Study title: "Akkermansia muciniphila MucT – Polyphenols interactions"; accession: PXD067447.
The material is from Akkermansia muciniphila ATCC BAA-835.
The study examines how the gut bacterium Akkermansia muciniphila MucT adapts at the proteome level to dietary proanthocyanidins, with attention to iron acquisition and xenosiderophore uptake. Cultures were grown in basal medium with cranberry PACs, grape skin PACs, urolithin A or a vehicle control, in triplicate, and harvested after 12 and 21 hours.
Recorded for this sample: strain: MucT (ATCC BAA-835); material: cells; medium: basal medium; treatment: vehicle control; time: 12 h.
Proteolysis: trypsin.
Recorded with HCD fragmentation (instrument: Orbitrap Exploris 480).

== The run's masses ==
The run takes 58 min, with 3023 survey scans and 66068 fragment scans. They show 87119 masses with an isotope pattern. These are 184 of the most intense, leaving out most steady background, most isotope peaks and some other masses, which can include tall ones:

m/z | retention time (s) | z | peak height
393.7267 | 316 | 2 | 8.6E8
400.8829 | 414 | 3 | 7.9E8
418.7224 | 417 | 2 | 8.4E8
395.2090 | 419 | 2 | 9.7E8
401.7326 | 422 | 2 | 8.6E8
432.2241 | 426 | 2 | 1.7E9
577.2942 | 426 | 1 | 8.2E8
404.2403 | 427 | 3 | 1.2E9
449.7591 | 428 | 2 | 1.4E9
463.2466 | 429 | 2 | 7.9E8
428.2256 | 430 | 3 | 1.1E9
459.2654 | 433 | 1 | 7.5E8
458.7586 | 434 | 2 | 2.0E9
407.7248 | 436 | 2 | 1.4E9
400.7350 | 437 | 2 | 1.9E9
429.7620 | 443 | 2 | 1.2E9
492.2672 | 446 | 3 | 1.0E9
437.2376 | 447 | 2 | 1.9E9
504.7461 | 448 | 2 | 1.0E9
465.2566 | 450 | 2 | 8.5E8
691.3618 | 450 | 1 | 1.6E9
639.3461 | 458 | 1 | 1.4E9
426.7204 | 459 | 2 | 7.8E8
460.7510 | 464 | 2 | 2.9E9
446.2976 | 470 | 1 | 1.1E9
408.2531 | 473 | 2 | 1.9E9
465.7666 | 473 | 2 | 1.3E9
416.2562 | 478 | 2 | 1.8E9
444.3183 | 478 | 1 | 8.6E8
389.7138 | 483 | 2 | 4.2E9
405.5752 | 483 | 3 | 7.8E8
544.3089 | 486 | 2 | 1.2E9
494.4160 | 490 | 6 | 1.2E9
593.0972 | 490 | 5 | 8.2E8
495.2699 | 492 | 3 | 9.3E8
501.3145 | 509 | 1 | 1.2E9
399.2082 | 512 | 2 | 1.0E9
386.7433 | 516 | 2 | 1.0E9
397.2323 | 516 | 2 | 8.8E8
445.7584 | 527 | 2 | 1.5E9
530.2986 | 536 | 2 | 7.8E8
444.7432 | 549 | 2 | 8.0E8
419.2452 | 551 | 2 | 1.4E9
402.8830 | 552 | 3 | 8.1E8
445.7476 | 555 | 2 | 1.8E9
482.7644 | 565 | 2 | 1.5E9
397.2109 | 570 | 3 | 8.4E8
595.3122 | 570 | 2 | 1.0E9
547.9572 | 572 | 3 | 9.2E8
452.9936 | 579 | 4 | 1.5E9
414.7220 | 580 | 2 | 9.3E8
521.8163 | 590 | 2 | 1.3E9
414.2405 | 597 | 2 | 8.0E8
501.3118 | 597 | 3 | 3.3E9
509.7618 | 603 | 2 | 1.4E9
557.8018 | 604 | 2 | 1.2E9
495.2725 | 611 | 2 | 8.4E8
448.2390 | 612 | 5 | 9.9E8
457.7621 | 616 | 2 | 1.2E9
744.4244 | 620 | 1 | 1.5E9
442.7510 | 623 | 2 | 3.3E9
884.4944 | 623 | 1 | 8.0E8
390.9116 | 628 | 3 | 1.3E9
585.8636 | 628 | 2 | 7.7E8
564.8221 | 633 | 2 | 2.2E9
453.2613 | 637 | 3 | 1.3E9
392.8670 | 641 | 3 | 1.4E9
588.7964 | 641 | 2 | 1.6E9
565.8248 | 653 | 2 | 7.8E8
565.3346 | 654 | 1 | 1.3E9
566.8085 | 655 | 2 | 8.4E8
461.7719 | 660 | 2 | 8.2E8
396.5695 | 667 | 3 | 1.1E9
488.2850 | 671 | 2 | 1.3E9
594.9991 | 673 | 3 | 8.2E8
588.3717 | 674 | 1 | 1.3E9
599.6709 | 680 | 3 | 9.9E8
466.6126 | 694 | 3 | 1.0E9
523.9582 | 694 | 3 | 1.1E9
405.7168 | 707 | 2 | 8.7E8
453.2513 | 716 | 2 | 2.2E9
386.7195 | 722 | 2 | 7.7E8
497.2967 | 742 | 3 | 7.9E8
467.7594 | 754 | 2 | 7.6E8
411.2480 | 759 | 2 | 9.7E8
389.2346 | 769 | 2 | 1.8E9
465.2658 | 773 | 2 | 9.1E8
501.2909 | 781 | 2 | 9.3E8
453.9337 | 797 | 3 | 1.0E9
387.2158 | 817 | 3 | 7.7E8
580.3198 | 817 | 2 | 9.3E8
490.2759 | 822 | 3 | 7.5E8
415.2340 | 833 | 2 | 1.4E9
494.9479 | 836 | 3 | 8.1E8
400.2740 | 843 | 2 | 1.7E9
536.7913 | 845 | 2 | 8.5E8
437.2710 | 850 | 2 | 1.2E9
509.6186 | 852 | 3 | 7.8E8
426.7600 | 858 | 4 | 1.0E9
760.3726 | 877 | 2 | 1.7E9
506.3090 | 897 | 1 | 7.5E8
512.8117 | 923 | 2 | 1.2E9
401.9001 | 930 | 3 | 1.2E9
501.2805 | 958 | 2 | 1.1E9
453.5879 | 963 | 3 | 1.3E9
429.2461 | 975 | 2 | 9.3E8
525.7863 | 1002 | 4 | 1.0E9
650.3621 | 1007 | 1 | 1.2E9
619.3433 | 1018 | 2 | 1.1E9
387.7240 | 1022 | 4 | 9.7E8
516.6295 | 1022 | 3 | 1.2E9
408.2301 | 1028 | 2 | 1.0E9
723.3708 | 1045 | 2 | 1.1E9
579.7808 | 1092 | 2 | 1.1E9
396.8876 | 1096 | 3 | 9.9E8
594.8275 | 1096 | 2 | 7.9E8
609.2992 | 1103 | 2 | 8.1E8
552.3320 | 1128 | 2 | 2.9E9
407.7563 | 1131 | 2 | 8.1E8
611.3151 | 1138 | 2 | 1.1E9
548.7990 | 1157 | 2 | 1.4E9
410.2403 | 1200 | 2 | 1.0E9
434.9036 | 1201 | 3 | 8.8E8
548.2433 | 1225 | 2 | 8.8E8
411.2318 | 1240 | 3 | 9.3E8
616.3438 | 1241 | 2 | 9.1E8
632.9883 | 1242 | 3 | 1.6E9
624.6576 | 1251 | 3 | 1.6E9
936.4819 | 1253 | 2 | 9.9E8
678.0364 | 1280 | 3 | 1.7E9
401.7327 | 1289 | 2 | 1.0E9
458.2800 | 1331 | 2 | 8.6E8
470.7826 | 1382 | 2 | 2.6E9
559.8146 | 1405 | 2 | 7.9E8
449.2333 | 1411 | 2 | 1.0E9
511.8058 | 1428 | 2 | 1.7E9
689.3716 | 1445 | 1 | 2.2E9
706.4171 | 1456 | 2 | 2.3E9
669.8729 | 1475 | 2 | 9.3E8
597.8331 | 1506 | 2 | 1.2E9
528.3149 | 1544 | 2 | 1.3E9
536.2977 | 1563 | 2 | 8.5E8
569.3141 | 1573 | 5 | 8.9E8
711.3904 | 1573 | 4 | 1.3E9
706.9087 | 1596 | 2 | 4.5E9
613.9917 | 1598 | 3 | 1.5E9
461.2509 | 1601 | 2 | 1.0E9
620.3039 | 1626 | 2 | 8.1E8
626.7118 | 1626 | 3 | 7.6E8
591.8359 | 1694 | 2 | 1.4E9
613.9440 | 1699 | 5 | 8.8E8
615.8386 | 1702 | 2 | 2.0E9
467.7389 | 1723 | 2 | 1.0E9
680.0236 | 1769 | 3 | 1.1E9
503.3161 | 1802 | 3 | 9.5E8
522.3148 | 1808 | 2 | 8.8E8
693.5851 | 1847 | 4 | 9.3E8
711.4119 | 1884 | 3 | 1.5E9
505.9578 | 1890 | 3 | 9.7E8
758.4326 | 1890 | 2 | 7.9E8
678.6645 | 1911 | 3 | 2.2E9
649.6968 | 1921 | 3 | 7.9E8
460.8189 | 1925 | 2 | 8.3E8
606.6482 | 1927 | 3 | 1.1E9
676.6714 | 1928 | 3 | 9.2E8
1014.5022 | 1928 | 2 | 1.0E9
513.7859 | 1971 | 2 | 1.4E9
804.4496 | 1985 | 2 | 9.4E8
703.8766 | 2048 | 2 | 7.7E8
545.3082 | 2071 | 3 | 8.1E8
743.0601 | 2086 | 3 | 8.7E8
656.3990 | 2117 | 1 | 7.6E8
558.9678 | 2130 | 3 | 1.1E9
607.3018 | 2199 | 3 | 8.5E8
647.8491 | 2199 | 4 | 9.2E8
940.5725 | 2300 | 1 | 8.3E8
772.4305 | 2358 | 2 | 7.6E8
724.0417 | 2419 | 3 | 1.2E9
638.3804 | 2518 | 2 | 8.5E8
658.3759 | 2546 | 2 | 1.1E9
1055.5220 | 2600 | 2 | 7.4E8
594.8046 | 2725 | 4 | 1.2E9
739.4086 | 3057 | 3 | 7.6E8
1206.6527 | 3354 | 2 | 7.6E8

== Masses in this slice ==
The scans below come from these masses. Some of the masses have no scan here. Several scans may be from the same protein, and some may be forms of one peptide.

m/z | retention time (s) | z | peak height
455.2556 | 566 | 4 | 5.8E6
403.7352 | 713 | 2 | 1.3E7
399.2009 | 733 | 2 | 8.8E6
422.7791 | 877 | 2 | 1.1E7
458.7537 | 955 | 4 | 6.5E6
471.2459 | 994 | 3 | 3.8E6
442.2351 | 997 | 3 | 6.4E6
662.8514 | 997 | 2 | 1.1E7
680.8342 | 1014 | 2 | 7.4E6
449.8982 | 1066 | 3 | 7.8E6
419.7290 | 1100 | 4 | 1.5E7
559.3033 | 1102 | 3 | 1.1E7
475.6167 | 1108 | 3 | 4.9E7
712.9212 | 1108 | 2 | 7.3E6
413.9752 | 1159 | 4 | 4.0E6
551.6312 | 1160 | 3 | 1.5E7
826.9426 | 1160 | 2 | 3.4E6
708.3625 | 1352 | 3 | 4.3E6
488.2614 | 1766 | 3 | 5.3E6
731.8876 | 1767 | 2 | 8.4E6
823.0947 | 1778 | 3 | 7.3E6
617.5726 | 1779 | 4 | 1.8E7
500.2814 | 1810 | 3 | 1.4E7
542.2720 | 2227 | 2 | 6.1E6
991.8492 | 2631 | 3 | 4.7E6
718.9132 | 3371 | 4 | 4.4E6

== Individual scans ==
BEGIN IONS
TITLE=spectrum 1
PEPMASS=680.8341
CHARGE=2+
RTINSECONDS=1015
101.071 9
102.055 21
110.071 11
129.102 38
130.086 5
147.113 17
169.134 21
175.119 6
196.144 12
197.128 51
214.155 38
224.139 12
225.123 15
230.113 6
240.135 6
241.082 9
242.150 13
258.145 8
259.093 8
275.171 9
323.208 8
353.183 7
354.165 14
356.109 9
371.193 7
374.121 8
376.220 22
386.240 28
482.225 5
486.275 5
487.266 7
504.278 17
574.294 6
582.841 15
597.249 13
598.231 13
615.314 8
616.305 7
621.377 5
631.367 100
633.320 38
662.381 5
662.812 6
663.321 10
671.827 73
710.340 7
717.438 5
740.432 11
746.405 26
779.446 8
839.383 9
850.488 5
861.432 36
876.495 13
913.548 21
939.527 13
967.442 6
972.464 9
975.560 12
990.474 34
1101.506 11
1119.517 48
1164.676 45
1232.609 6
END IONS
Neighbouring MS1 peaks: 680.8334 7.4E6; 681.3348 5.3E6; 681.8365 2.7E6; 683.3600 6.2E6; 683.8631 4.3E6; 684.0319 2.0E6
Annotation: precursor-H2O++ 671.827, y9+ 1119.517, y5+ 633.320, y1-H2O+ 129.102, a2+ 214.155, y7+ 861.432, y8+ 990.474, y6+ 746.405, y3+ 376.220, imm. E 102.055, y1+ 147.113, y4+ 504.278, b2-NH3+ 225.123, b3-NH3+ 354.165, b5-NH3+ 598.231, b2+ 242.150, b5-H2O+ 597.249, b2-H2O+ 224.139, y9-H2O+ 1101.506, y2+ 275.171, EE-H2O internal 241.082, y8-H2O+ 972.464, a1+ 101.071, EED-H2O internal 356.109, b7-H2O+ 839.383, y2-NH3+ 258.145, EE internal 259.093, y5-H2O+ 615.314, EED internal 374.121, b6-H2O+ 710.340, b3-H2O+ 353.183, b3+ 371.193, QT internal 230.113, y10+ 1232.609, b8-H2O+ 967.442, b4-H2O+ 482.225, y1-NH3+ 130.086
First choice: QLEEDIEQTQK (secure)

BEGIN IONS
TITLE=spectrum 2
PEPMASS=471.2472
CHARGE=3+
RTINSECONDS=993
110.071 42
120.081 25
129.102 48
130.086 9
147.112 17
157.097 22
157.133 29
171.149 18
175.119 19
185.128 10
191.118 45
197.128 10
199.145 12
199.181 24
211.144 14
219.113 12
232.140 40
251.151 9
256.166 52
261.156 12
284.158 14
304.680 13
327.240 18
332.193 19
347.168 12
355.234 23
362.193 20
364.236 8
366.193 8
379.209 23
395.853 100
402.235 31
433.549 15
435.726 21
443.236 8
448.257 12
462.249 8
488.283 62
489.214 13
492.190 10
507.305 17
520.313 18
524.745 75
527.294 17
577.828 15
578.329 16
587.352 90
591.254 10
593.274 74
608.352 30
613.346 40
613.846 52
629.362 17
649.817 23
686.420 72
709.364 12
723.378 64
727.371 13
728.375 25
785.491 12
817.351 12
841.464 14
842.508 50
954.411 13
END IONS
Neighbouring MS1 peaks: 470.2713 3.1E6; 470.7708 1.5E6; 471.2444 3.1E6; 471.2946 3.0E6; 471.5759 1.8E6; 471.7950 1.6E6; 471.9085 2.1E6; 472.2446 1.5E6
Annotation: y10+++ 395.853, y9++ 524.745, y10++ 593.274, imm. H 110.071, y2+ 232.140, a2+ 199.181, y11++ 649.817, y1+ 175.119, y11+++ 433.549, y3+ 347.168, b3+ 364.236, y6++ 366.193
First choice: ILHAMDRLDDGR (probable)
Further peaks fit a co-eluting peptide: VGVVVGVANK, charge 2, m/z 471.29; its peaks: y1+ 147.112, b2+ 157.097, b3+ 256.166, y2+ 261.156, y3+ 332.193, b4+ 355.234, y5+ 488.283, y6+ 587.352, y7+ 686.420, y8+ 785.491, y9+ 842.508

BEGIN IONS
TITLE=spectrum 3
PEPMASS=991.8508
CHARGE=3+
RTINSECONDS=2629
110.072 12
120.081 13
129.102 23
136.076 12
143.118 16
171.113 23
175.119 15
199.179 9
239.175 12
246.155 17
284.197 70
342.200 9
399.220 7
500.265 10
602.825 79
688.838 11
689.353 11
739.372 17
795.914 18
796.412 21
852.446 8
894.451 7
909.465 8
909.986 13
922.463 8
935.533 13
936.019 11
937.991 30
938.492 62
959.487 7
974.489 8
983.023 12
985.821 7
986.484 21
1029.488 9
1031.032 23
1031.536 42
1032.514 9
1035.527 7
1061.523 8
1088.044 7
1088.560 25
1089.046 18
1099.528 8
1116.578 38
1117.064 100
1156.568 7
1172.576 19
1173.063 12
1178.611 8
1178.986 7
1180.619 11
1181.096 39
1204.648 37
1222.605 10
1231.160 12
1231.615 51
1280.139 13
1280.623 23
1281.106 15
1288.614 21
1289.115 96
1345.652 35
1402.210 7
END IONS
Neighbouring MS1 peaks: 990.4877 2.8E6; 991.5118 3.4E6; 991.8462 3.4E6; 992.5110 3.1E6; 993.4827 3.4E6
Annotation: y21++ 1117.064, y24++ 1289.115, y11++ 602.825, b3+ 284.197, y18++ 13C 938.492, y23++ 1231.615, y19++ 13C 1031.536, y22++ 1181.096, y11+ 1204.648, y25++ 1345.652, y18++ 937.991, y20++ 1088.560, y19++ 1031.032, y24-NH3++ 1280.623, b2+ 171.113, y15++ 13C 796.412, y22-NH3++ 1172.576, y15++ 795.914, y2+ 246.155, y14++ 739.372, a2+ 143.118, y1+ 175.119, y24-H2O++ 1280.139, imm. Y 136.076, y13++ 688.838, y23-H2O++ 1222.605, LID internal 342.200, y17++ 909.465, y16++ 852.446, b10+ 1099.528, y26++ 1402.210, precursor-H2O+++ 985.821, b11+ 1156.568
First choice: GLLIDTQGN[Deamidated]WGNILTGDPAAASRYIEAR (uncertain); else GLLIDTQ[Deamidated]GNWGNILTGDPAAASRYIEAR (outside chance); else GLLIDTQGNWGN[Deamidated]ILTGDPAAASRYIEAR (outside chance)

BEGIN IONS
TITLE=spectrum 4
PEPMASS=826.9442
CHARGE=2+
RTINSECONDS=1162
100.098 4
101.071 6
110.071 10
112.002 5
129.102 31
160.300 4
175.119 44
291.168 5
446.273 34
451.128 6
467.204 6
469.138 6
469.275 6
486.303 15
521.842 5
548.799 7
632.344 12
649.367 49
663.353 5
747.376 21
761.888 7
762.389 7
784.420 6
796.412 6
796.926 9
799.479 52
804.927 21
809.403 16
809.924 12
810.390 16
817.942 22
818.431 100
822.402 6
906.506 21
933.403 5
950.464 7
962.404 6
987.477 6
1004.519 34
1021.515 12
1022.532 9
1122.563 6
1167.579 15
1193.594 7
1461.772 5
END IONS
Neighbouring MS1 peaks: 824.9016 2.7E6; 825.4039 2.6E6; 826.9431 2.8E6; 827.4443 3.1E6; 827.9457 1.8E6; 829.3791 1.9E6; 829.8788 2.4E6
Annotation: precursor-NH3++ 818.431, y5+ 649.367, y1+ 175.119, b9+ 1004.519, precursor-H2O++ 817.942, y7+ 906.506, b7+ 747.376, y4+ 486.303, b10+ 1167.579, b6+ 632.344, y13-NH3++ 13C 762.389, y13-NH3++ 761.888, y4-NH3+ 469.275
First choice: IGGFTRDKEYPLTR (probable)

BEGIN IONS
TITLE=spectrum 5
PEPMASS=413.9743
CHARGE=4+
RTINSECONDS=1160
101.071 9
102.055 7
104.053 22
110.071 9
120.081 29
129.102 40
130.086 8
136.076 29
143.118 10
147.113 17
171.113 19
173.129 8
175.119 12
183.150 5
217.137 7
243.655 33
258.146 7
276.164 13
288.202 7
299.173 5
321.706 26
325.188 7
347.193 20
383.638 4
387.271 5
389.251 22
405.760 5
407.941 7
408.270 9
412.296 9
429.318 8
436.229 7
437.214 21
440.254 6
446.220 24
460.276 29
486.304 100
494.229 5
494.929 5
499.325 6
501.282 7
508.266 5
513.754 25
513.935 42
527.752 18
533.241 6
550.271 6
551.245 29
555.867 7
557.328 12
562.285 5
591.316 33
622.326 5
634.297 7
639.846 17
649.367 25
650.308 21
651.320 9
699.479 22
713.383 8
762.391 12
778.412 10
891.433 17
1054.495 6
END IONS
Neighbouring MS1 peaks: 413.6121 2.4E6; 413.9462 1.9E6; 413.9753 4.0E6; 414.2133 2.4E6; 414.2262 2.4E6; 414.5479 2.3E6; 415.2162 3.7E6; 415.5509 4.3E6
Same neutral mass as scan 4, in a different charge state and at about the same time. Shared peaks include that scan's y1+, y4+ and y5+.
Annotation: y4+ 486.304, y13+++ 513.935, y4++ 243.655, imm. Y 136.076, imm. F 120.081, y5+ 649.367, y3+ 389.251, b2+ 171.113, y10++ 639.846, y2+ 276.164, y1+ 175.119, y6+ 778.412, a2+ 143.118, y11++ 713.383, TRDK internal 501.282, y5++ 325.188, imm. E 102.055, y12+++ 494.929
First choice: IGGFTRDKEYPLTR (secure)
Further peaks fit a co-eluting peptide: KSDYGVMLAEK, charge 3, m/z 414.21; its peaks: y1+ 147.113, y3+ 347.193, y4+ 460.276, b4+ 494.229, b5+ 551.245, y5+ 591.316

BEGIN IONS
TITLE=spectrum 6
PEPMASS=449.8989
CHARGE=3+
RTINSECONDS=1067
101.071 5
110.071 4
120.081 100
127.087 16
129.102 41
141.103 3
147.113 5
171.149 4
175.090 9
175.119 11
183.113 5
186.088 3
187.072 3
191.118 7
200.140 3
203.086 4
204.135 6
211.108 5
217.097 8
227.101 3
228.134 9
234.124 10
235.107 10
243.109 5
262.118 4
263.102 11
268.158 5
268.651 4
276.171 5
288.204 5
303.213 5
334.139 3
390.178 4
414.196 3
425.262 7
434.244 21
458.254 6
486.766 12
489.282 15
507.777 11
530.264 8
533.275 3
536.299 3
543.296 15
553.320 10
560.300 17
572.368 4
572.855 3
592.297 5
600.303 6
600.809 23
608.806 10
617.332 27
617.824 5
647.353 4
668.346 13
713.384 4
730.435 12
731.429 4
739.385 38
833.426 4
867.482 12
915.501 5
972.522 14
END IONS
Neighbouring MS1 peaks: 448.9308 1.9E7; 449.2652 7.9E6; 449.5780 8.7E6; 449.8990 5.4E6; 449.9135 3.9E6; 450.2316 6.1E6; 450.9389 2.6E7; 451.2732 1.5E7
Annotation: imm. F 120.081, y6+ 739.385, y10++ 600.809, y7++ 434.244, y9++ 543.296, y5+ 668.346, y7+ 867.482, y8++ 507.777, y1+ 175.119, b2+ 263.102, y4+ 553.320, a2+ 235.107, y3+ 425.262, y2+ 288.204, imm. Q 101.071, FK internal 276.171, y10-NH3++ 592.297, y4-NH3++ 268.651, imm. H 110.071, b3+ 334.139, y4-NH3+ 536.299, DA internal 187.072, KA internal 200.140
First choice: FDAFKADQHIR (secure)
Further peaks fit a co-eluting peptide: INFGGQIQGERK, charge 3, m/z 449.58; its peaks: y1+ 147.113, b2+ 228.134, y2+ 303.213, y4+ 489.282, y5+ 617.332, y8+ 915.501, y9+ 972.522

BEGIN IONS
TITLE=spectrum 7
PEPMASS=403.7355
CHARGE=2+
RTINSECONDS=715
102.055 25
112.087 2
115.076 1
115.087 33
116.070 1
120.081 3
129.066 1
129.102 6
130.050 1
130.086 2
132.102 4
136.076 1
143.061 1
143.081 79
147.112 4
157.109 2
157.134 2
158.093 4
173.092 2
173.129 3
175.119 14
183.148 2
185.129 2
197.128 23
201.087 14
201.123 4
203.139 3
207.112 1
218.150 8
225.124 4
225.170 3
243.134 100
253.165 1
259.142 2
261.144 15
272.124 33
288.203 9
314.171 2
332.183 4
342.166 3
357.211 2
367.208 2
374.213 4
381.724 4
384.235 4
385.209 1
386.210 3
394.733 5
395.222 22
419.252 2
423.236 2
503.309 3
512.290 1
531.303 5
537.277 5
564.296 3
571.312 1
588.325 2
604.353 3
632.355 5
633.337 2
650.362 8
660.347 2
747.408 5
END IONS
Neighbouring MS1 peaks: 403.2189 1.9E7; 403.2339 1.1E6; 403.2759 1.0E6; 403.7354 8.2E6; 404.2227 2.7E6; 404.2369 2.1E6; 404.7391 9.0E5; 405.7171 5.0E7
Annotation: precursor-NH3++ 395.222, y1+ 175.119, y6+ 650.362, y5+ 537.277, b5+ 531.303, precursor-H2O++ 394.733, b6+ 632.355, y1-NH3+ 158.093, b4+ 384.235, imm. F 120.081, a6+ 604.353, a5+ 503.309, y2-NH3+ 259.142, imm. R-NH3 112.087, y6-NH3+ 633.337, b4-NH3+ 367.208, y1-H2O+ 157.109, y3+ 423.236, b2-NH3+ 253.165
First choice: RIGGFTR (probable)

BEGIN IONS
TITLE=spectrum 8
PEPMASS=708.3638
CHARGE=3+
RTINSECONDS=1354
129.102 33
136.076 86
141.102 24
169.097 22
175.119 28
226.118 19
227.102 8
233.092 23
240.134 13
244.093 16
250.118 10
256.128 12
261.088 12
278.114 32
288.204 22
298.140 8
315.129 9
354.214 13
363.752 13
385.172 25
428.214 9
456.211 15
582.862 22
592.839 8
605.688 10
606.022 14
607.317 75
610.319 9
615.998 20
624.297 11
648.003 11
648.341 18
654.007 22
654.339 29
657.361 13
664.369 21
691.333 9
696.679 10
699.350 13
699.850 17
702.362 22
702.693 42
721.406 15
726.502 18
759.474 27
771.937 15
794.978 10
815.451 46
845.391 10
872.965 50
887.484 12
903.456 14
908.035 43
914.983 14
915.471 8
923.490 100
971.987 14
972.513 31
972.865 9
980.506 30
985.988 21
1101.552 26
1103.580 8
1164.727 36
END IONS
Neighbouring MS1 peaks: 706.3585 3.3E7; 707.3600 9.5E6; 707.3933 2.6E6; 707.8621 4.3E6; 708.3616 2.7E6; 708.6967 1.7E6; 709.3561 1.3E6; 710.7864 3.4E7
Annotation: y15++ 923.490, imm. Y 136.076, y14++ 872.965, y13++ 815.451, precursor-NH3+++ 702.693, b2+ 278.114, y16++ 980.506, y16+++ 13C 654.339, y1+ 175.119, y2+ 288.204, precursor-H2O+++ 702.362, y16+++ 654.007, y15+++ 615.998, y11++ 721.406, y12++ 771.937, y15-NH3++ 914.983, y16-NH3++ 971.987, y10++ 657.361, b2-NH3+ 261.088, a2+ 250.118, y9++ 592.839
First choice: YNTDSTKEILRQEQEIR (secure)

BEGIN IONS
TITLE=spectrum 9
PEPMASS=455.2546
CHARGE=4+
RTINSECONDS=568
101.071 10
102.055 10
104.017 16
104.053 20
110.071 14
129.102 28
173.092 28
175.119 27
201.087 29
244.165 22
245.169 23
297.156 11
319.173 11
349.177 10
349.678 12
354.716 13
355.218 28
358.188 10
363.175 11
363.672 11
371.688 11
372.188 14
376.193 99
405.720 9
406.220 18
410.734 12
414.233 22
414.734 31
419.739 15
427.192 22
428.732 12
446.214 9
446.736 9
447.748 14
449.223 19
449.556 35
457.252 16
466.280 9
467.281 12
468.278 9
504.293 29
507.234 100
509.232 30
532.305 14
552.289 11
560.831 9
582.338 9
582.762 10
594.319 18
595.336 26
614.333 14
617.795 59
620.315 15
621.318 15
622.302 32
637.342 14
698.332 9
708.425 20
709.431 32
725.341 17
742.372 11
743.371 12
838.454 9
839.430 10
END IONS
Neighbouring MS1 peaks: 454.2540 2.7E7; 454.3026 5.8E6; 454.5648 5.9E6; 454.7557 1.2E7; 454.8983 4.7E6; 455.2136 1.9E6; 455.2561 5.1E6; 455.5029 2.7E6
Annotation: y8++ 504.293, y1+ 175.119, y5-NH3+ 620.315, imm. H 110.071, y5+ 637.342, y7++ 447.748, y5++ 319.173, imm. E 102.055, imm. Q 101.071, b7+ 698.332, y9++ 560.831
First choice: NRGAQGNIITRHPVER (probable)

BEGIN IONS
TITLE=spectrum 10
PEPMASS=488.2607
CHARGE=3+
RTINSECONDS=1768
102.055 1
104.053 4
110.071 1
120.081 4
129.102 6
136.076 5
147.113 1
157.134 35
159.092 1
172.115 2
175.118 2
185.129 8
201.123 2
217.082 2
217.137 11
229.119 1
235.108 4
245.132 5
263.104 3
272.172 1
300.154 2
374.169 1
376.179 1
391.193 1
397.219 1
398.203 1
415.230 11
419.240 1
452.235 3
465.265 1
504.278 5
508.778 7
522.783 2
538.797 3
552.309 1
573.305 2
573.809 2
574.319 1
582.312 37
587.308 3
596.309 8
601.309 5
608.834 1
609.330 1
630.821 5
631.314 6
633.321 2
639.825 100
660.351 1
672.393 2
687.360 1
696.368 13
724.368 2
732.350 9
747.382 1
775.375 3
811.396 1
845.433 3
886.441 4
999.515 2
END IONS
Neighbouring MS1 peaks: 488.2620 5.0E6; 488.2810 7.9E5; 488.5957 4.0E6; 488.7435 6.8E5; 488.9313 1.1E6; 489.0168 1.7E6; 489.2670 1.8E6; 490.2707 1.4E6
Annotation: y10++ 639.825, y9++ 582.312, a2+ 157.134, y11++ 696.368, b2+ 185.129, y8++ 508.778, y10-NH3++ 631.314, y4+ 504.278, y10-H2O++ 630.821, imm. F 120.081, DF-CO internal 235.108, y7-NH3+ 886.441, y7++ 452.235, DF internal 263.104, b3+ 300.154, y9-H2O++ 13C 573.809, y8-NH3+ 999.515, y5+ 633.321, y9-H2O++ 573.305, LD-CO internal 201.123, y2-H2O+ 217.082, y3-NH3+ 374.169, imm. E 102.055, y11-H2O++ 687.360, y3+ 391.193, LD internal 229.119
First choice: ALDFLNREIRES (secure)
Further peaks fit a co-eluting peptide: MLMWPNGK, charge 2, m/z 488.74; its peaks: y1+ 147.113, b2+ 245.132, y4+ 415.230, y5+ 601.309, y6+ 732.350, y7+ 845.433

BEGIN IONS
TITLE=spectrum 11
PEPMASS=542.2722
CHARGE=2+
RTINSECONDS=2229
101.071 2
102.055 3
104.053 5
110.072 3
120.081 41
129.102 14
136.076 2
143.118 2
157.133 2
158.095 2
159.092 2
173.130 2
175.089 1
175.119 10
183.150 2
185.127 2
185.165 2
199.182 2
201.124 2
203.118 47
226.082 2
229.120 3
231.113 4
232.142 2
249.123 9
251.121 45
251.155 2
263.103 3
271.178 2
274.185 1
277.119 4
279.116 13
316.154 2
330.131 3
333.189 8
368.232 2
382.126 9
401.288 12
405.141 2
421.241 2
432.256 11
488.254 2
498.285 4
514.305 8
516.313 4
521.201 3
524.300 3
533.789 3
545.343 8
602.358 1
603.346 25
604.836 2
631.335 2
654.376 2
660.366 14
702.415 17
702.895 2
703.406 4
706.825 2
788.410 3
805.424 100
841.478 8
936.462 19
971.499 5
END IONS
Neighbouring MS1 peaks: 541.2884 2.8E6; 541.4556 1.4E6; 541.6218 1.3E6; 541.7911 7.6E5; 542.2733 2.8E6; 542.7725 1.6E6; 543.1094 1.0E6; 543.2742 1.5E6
Annotation: y7+ 805.424, a2+ 251.121, imm. F 120.081, y5+ 603.346, y8+ 936.462, y6+ 702.415, b2+ 279.116, y3+ 401.288, y1+ 175.119, b3+ 382.126, imm. M 104.053, y4+ 516.313, DI internal 229.120, DI-CO internal 201.124, CVSD internal 405.141, y2-NH3+ 271.178
First choice: FMCVSDILR (secure)

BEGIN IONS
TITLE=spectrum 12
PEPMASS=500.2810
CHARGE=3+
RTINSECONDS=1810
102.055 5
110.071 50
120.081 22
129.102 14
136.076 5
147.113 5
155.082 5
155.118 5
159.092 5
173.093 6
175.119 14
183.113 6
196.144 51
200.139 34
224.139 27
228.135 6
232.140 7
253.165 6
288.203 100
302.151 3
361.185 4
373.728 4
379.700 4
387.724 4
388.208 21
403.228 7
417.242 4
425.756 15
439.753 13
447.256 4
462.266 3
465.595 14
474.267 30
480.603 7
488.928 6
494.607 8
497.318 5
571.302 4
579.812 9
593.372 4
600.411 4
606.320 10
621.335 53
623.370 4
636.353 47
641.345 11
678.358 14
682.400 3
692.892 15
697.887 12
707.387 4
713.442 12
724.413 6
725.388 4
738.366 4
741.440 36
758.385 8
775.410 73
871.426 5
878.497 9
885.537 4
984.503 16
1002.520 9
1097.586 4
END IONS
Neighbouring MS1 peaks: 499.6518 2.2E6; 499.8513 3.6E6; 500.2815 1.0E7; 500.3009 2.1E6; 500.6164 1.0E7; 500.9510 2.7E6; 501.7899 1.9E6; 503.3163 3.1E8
Annotation: y2+ 288.203, y5+ 621.335, imm. H 110.071, y10++ 636.353, b6+ 741.440, a2+ 200.139, y4+ 474.267, imm. F 120.081, y8-H2O+ 984.503, y11++ 692.892, y1+ 175.119, b7++ 439.753, a6+ 713.442, b10++ 606.320, y9++ 579.812, y8+ 1002.520, b7+ 878.497, precursor-NH3+++ 494.607, y3+ 403.228, b2+ 228.135, b6-NH3+ 724.413, b4+ 497.318, y6++ 379.700, y9-NH3++ 571.302, y11+++ 462.266
First choice: NLIRPFHFADLR (secure)

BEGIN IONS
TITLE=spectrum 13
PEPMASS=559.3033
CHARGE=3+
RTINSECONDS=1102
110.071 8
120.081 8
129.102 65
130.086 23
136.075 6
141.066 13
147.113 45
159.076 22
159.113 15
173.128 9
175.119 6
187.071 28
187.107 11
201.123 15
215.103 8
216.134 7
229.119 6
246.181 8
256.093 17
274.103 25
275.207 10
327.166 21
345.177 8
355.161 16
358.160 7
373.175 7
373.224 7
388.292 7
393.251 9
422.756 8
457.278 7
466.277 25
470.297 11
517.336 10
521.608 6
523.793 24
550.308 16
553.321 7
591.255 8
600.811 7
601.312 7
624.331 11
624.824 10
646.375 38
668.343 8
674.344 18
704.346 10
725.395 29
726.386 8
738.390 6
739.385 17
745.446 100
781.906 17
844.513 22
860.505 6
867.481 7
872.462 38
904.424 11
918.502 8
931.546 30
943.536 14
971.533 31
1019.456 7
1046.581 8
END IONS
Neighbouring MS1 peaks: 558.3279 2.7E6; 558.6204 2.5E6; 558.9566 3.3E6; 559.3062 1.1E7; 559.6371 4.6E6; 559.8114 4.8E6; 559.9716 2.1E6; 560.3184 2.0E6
Relative to scan 6, this peptide measures about 328.21 Da heavier. Shared peaks include that scan's y1+, y4+, y5+, y6+, y7+ and y10++.
Annotation: y11++ 674.344, y6+ 739.385, y13++ 781.906, b2+ 201.123, a2+ 173.128, imm. F 120.081, y5+ 668.343, imm. H 110.071, y10++ 13C 601.312, y10++ 600.811, y4+ 553.321, y7+ 867.481, y12++ 738.390, y13+++ 521.608, y1+ 175.119
First choice: ISKFDAFKADQHIR (probable)
Further peaks fit a co-eluting peptide: ASVVRPDFVK, charge 2, m/z 559.32; its peaks: y1+ 147.113, b2+ 159.076, y2+ 246.181, y3+ 393.251, b7+ 725.395, y7+ 860.505, b8+ 872.462, b9+ 971.533

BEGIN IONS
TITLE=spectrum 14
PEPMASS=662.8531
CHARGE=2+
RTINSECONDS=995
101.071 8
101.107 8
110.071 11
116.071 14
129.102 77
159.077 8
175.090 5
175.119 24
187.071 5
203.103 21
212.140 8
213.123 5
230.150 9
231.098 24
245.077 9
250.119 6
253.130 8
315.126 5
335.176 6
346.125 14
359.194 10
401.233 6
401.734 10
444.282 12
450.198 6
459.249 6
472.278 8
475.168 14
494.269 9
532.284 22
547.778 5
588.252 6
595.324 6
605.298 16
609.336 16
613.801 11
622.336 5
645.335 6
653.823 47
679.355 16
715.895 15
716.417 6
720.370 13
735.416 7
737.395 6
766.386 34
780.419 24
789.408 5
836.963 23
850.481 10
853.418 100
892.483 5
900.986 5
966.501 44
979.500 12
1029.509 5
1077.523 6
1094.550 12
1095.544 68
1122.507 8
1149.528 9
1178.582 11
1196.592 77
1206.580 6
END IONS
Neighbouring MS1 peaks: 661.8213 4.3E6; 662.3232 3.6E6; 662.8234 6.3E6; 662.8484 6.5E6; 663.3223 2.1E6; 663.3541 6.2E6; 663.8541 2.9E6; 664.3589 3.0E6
Annotation: y8+ 853.418, y11+ 1196.592, y10+ 1095.544, y9+ 966.501, y7+ 766.386, TE internal 231.098, y1+ 175.119, y5+ 532.284, TE-CO internal 203.103, y6+ 679.355, a4+ 444.282, y11-H2O+ 1178.582, b3+ 359.194, b2+ 230.150, b4+ 472.278, b2-H2O+ 212.140, a1+ 101.107, b2-NH3+ 213.123
First choice: KTEISSFGSVNR (probable)

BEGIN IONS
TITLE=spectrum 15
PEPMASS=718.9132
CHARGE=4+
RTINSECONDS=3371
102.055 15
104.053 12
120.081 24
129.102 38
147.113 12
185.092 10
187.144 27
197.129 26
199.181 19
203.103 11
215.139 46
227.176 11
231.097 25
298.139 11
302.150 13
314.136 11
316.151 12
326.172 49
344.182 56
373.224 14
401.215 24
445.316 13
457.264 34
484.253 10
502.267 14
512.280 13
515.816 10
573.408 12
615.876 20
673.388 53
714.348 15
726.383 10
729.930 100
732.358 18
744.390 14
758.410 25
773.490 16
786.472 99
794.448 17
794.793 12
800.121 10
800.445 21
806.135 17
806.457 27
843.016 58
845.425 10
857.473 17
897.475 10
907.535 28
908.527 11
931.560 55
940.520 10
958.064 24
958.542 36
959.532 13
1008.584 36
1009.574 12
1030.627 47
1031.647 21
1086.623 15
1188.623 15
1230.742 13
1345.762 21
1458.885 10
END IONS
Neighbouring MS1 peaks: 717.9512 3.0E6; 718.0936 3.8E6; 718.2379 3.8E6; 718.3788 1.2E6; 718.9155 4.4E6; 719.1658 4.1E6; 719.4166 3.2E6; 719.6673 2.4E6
Annotation: y14++ 729.930, y15++ 786.472, y16++ 843.016, b3+ 344.182, y9+ 931.560, y13++ 673.388, b3-H2O+ 326.172, y10+ 1030.627, b2+ 215.139, y1-H2O+ 129.102, y19++ 1008.584, b4+ 457.264, y17++ 907.535, a2+ 187.144, b2-H2O+ 197.129, TE internal 231.097, b7+ 758.410, imm. F 120.081, y18++ 958.064, y13+ 1345.762, y12++ 615.876, IL-CO internal 199.181, y23+++ 806.135, b8+ 857.473, y7+ 773.490, y21++ 1086.623, imm. E 102.055, b11+ 1188.623, PFGVT internal 502.267, y4+ 445.316, y12+ 1230.742, PFG internal 302.150, y5+ 573.408, IDS internal 316.151, y1+ 147.113, TT internal 203.103, IDS-H2O internal 298.139, IL internal 227.176, TT-H2O internal 185.092, b9-H2O+ 940.520, y10++ 515.816
First choice: ITEIPFGVTTEILIDSIVSAAEKGKIK (uncertain); else ITEIPFGVTTELLIDSIVSAAEKGKIK (uncertain)

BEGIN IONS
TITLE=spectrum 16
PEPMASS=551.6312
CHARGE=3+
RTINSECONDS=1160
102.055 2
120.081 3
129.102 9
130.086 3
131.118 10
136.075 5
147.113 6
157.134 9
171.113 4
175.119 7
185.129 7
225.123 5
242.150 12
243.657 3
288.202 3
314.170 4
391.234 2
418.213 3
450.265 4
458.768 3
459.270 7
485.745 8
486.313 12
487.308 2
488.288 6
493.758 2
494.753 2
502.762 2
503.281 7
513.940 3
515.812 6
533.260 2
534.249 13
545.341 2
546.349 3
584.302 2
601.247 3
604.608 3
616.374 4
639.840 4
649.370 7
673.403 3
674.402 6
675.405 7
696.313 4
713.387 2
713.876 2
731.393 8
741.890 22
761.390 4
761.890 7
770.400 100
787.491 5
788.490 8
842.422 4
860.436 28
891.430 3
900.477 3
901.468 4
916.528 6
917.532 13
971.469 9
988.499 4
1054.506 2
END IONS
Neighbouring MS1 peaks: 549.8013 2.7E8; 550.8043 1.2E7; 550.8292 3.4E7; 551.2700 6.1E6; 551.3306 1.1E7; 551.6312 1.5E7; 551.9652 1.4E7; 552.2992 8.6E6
Same neutral mass as scan 5, at another charge and at about the same time. Shared peaks include scan 5's b2+, y1+, y4++, y5+, y10++, y11++ and y13+++.
Annotation: y13++ 770.400, y12++ 741.890, y13-NH3++ 761.890, y5+ 649.370, y1+ 175.119, imm. Y 136.075, b2+ 171.113, y10++ 639.840, y6-NH3+ 761.390, y4++ 243.657, y13+++ 513.940, imm. F 120.081, b10++ 584.302, y11++ 713.387, b9-H2O++ 493.758, imm. E 102.055, b9++ 502.762
First choice: IGGFTRDKEYPLTR (secure)
Further peaks fit a co-eluting peptide: LQEDIDQIK, charge 2, m/z 551.30; its peaks: y1+ 147.113, b2+ 242.150, y4+ 503.281, y6+ 731.393, y7+ 860.436, y8+ 988.499

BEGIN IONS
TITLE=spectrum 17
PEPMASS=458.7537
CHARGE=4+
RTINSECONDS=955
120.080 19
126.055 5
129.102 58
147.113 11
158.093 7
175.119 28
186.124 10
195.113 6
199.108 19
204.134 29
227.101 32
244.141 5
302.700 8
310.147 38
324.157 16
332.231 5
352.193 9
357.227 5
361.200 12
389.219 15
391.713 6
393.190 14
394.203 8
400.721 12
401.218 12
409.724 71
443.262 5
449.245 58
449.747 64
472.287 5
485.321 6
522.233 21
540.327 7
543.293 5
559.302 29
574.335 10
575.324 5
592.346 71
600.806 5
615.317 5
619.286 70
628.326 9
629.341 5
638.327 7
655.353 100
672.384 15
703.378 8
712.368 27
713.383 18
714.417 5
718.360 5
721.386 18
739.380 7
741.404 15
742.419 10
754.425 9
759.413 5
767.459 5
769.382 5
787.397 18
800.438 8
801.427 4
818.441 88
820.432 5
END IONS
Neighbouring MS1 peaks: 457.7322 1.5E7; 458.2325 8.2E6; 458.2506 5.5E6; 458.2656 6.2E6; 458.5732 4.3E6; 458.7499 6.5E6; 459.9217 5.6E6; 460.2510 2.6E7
Relative to scan 13, this peptide measures about 156.10 Da heavier. Shared peaks include scan 13's y1+, y6+ and y10++. Moved by the same mass: that scan's b2+ to 357.227 (b3+ here).
Annotation: b7+ 818.441, b7++ 409.724, y14+++ 559.302, y1+ 175.119, imm. F 120.080, y6-H2O+ 721.386, b7-NH3++ 401.218, b7-H2O++ 400.721, b7-H2O+ 800.438, y6+ 739.380, y1-NH3+ 158.093, b4+ 485.321, y10++ 600.806, b3+ 357.227, b14-H2O++ 820.432, y9++ 543.293, b7-NH3+ 801.427
First choice: RISKFDAFKADQHIR (secure)
Further peaks fit a co-eluting peptide: RIVNGDVPESMR, charge 3, m/z 458.24; its peaks: y3+ 393.190, y4+ 522.233, y5+ 619.286, b6+ 655.353

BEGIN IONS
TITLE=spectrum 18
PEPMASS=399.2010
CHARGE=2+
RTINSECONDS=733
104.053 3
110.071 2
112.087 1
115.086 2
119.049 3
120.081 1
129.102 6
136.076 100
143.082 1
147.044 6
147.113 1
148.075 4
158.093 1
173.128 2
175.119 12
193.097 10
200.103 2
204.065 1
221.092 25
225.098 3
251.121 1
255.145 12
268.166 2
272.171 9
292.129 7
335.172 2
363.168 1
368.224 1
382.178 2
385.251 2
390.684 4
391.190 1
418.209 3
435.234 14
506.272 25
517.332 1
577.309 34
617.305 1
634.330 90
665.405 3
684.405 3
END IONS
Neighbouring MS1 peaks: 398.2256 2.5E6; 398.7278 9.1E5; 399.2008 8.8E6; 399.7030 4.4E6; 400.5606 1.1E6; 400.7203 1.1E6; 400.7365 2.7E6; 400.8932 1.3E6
Annotation: imm. Y 136.076, y6+ 634.330, y5+ 577.309, y4+ 506.272, b2+ 221.092, y3+ 435.234, y2-NH3+ 255.145, y1+ 175.119, a2+ 193.097, y2+ 272.171, b3+ 292.129, precursor-NH3++ 390.684, y3-NH3+ 418.209, AA-CO internal 115.086, GAA internal 200.103, a4+ 335.172, imm. R-NH3 112.087, AA internal 143.082, y1-NH3+ 158.093, b4+ 363.168, y6-NH3+ 617.305
First choice: YGAAYPR (secure)

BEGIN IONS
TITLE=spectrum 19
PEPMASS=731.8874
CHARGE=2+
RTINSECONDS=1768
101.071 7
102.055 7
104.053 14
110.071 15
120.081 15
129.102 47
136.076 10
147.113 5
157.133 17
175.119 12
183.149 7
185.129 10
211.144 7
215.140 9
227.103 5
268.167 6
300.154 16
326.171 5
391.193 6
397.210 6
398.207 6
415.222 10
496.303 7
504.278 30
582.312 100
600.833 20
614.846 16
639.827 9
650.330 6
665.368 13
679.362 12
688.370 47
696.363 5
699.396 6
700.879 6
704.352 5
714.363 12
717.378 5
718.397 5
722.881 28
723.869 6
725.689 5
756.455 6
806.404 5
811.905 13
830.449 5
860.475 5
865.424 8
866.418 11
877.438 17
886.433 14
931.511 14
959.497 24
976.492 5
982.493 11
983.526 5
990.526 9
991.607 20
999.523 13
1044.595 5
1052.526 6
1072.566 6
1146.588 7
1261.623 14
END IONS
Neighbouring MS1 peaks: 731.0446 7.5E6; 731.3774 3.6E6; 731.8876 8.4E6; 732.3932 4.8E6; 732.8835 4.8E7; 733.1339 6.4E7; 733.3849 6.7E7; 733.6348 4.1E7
Same neutral mass as scan 10, at another charge and at about the same time. Shared peaks include scan 10's b2+, b3+, y3+, y4+, y9++, y10++ and y11++.
Annotation: y9++ 582.312, y4+ 504.278, precursor-H2O++ 722.881, b8+ 959.497, a2+ 157.133, b10++ 614.846, b3+ 300.154, imm. F 120.081, y7-NH3+ 886.433, y10-NH3+ 1261.623, y8-NH3+ 999.523, b11++ 679.362, b2+ 185.129, y10++ 639.827, imm. E 102.055, y9-NH3+ 1146.588, y3+ 391.193, b9+ 1072.566, y11++ 696.363, b7+ 830.449
First choice: ALDFLNREIRES (secure)

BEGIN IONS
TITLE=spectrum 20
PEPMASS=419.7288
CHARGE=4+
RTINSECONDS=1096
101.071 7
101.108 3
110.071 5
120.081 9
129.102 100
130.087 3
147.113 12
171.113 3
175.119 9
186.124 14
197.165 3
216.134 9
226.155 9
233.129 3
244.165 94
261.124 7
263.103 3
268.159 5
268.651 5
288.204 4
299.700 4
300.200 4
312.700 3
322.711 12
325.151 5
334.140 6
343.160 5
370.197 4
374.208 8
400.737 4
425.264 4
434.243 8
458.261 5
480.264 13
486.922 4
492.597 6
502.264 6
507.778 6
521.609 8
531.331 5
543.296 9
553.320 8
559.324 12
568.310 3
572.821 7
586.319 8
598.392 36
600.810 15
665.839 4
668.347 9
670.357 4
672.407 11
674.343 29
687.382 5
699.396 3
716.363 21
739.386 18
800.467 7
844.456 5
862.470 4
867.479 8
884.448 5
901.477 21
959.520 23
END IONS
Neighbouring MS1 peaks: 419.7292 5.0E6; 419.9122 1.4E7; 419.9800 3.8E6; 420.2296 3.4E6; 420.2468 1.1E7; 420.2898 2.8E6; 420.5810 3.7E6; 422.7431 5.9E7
Same neutral mass as scan 13, in a different charge state and at about the same time. Shared peaks include that scan's y1+, y4+, y5+, y6+, y7+, y10++, y11++ and y13+++.
Annotation: y11++ 674.343, y6+ 739.386, y10++ 600.810, imm. F 120.081, y5+ 668.347, y9++ 543.296, y1+ 175.119, y7++ 434.243, y4+ 553.320, y7+ 867.479, y13+++ 521.609, imm. Q 101.071, y8++ 507.778, y12+++ 492.597, FDA internal 334.140, imm. H 110.071, y4-NH3++ 268.651, y3+ 425.264, y2+ 288.204, y6++ 370.197, imm. K 101.108
First choice: ISKFDAFKADQHIR (secure)
Further peaks fit a co-eluting peptide: IGKPYIQVDPK, charge 3, m/z 419.91; its peaks: y1+ 147.113, b2+ 171.113, y2+ 244.165, y4+ 458.261, b5+ 559.324, y5+ 586.319, b6+ 672.407, b7+ 800.467, y7+ 862.470, y8+ 959.520

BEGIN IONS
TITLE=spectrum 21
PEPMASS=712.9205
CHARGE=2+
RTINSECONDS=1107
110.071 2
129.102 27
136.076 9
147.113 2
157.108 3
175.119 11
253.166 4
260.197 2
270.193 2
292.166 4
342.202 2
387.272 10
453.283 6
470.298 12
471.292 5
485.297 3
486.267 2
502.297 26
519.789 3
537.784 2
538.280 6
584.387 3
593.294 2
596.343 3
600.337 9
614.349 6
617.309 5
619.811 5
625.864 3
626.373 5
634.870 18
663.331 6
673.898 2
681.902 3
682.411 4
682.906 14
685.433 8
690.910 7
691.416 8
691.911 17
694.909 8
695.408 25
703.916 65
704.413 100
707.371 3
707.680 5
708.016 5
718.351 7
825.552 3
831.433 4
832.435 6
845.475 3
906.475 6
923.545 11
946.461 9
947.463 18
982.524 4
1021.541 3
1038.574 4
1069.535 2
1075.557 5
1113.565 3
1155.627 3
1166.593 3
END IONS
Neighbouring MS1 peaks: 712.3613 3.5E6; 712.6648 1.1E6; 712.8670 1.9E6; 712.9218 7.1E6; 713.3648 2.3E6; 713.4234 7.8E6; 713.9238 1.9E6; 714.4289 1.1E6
Annotation: precursor-NH3++ 704.413, precursor-H2O++ 703.916, y4+ 502.297, y1+ 175.119, b8+ 923.545, y3+ 387.272, b2-NH3+ 253.166, b9+ 1038.574, b11++ 625.864, b9-NH3+ 1021.541, b9++ 519.789, y1-H2O+ 157.108, b2+ 270.193, ITRD internal 486.267
First choice: LRAPITRDDLVR (probable)
Further peaks fit a co-eluting peptide: VSYKDLTDAQQR, charge 2, m/z 712.36; its peaks: b5+ 593.294, y6+ 718.351, y7+ 831.433, y8+ 946.461

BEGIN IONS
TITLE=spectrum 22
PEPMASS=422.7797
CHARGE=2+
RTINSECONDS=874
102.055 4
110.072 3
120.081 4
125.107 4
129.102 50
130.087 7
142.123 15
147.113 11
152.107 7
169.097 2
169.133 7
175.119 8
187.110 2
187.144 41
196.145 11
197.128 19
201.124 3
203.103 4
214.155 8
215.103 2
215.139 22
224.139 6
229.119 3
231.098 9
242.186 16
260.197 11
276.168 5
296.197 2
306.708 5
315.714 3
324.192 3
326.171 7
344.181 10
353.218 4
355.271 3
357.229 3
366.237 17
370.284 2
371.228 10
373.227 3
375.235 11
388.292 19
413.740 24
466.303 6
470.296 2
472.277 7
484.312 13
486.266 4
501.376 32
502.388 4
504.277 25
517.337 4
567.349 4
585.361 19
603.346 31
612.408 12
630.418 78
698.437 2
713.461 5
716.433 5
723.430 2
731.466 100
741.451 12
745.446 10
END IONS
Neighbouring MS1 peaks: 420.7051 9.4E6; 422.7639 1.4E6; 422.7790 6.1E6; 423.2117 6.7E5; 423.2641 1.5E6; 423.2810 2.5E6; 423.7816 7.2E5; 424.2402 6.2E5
Annotation: y6+ 731.466, y5+ 630.418, y1-H2O+ 129.102, a2+ 187.144, y4+ 501.376, b2+ 215.139, b2-H2O+ 197.128, y3+ 388.292, b5+ 585.361, y6++ 366.237, y2-H2O+ 242.186, EIKI internal 484.312, y5-H2O+ 612.408, y2+ 260.197, y1+ 147.113, EIK internal 371.228, b3+ 344.181, TE internal 231.098, TEIK internal 472.277, y1-NH3+ 130.087, b3-H2O+ 326.171, y6-H2O+ 713.461, y5-H2O++ 306.708, TE-CO internal 203.103, b5-H2O+ 567.349, imm. E 102.055, EIK-H2O internal 353.218, y5++ 315.714, IKI internal 355.271, y6-H2O++ 357.229, y3-H2O+ 370.284
First choice: LTEIKIK (probable)

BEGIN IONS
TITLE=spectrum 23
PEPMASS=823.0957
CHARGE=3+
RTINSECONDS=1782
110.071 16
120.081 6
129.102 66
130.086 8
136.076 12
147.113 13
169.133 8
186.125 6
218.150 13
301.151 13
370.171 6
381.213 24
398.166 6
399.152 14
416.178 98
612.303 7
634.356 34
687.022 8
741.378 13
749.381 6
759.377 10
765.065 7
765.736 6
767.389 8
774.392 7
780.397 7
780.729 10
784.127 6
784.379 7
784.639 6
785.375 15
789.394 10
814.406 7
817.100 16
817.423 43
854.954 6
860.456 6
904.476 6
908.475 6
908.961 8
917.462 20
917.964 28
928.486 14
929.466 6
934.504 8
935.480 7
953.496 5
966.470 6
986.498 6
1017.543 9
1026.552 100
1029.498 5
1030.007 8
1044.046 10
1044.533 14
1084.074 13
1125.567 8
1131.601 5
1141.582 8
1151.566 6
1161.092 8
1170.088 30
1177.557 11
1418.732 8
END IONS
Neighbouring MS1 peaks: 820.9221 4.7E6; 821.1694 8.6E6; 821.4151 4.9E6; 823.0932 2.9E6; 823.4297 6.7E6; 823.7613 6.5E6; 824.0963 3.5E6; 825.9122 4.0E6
Annotation: y18++ 1026.552, b4+ 416.178, y1-H2O+ 129.102, precursor-NH3+++ 817.423, y6+ 634.356, y21++ 1170.088, b16++ 13C 917.964, y3+ 381.213, b16++ 917.462, precursor-H2O+++ 817.100, y16++ 928.486, b4-NH3+ 399.152, y2+ 218.150, y1+ 147.113, b3+ 301.151, y19++ 1084.074, y13++ 741.378, imm. Y 136.076, y21+++ 13C 780.729, b7+ 759.377, b19++ 1044.046, y18-H2O++ 1017.543, y20++ 1141.582, b12+ 1418.732, b20++ 1125.567, b21++ 1161.092, y9+ 934.504, b16-NH3++ 908.961, b13++ 767.389, y1-NH3+ 130.086, b6+ 612.303, y21+++ 780.397, y15++ 854.954, y7+ 749.381, b9+ 986.498, b4-H2O+ 398.166, imm. F 120.081, b2+ 186.125, y8-NH3+ 860.456
First choice: KGDDPVFNLIYRDGKDGPVYAK (secure)

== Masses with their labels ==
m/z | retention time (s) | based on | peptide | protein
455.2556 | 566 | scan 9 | NRGAQGNIITRHPVER | DNA topoisomerase (ATP-hydrolyzing) (B2ULS8)
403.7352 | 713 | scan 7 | RIGGFTR | DNA topoisomerase (ATP-hydrolyzing) (B2ULS8)
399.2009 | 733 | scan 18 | YGAAYPR | DNA topoisomerase (ATP-hydrolyzing) (B2ULS8)
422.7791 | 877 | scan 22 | LTEIKIK | DNA topoisomerase (ATP-hydrolyzing) (B2ULS8)
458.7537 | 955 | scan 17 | RISKFDAFKADQHIR | DNA topoisomerase (ATP-hydrolyzing) (B2ULS8)
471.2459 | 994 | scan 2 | ILHAMDRLDDGR | DNA topoisomerase (ATP-hydrolyzing) (B2ULS8)
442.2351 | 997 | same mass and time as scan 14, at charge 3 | KTEISSFGSVNR | DNA topoisomerase (ATP-hydrolyzing) (B2ULS8)
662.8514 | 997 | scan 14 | KTEISSFGSVNR | DNA topoisomerase (ATP-hydrolyzing) (B2ULS8)
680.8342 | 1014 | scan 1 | QLEEDIEQTQK | DNA topoisomerase (ATP-hydrolyzing) (B2ULS8)
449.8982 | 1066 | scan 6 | FDAFKADQHIR | DNA topoisomerase (ATP-hydrolyzing) (B2ULS8)
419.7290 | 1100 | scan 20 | ISKFDAFKADQHIR | DNA topoisomerase (ATP-hydrolyzing) (B2ULS8)
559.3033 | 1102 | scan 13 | ISKFDAFKADQHIR | DNA topoisomerase (ATP-hydrolyzing) (B2ULS8)
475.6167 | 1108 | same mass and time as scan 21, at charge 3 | LRAPITRDDLVR | DNA topoisomerase (ATP-hydrolyzing) (B2ULS8)
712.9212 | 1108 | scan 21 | LRAPITRDDLVR | DNA topoisomerase (ATP-hydrolyzing) (B2ULS8)
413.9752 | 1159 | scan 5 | IGGFTRDKEYPLTR | DNA topoisomerase (ATP-hydrolyzing) (B2ULS8)
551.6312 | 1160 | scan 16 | IGGFTRDKEYPLTR | DNA topoisomerase (ATP-hydrolyzing) (B2ULS8)
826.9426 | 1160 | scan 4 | IGGFTRDKEYPLTR | DNA topoisomerase (ATP-hydrolyzing) (B2ULS8)
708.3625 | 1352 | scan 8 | YNTDSTKEILRQEQEIR | DNA topoisomerase (ATP-hydrolyzing) (B2ULS8)
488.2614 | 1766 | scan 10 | ALDFLNREIRES | Uncharacterized protein (B2UMB8)
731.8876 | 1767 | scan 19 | ALDFLNREIRES | Uncharacterized protein (B2UMB8)
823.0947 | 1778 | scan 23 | KGDDPVFNLIYRDGKDGPVYAK | DNA topoisomerase (ATP-hydrolyzing) (B2ULS8)
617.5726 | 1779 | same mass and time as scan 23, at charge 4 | KGDDPVFNLIYRDGKDGPVYAK | DNA topoisomerase (ATP-hydrolyzing) (B2ULS8)
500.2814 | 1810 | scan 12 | NLIRPFHFADLR | DNA topoisomerase (ATP-hydrolyzing) (B2ULS8)
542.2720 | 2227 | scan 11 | FMCVSDILR | DNA topoisomerase (ATP-hydrolyzing) (B2ULS8)
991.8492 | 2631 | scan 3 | GLLIDTQGN[Deamidated]WGNILTGDPAAASRYIEAR (site uncertain) | DNA topoisomerase (ATP-hydrolyzing) (B2ULS8)
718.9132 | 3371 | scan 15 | ITEIPFGVTTEILIDSIVSAAEKGKIK (I or L uncertain) | DNA topoisomerase (ATP-hydrolyzing) (B2ULS8)

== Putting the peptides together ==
- Scans 1, 2, 3, 4, 5, 6, 7, 8, 9, 11, 12, 13, 14, 15, 16, 17, 18, 20, 21, 22 and 23: 18 peptides of DNA topoisomerase (ATP-hydrolyzing) (Amuc_0128, B2ULS8). These scans cover residues 33-44, 77-104, 222-248, 303-328, 378-422, 442-460, 529-550, 553-567, 603-614 and 617-632 of its 697 residues.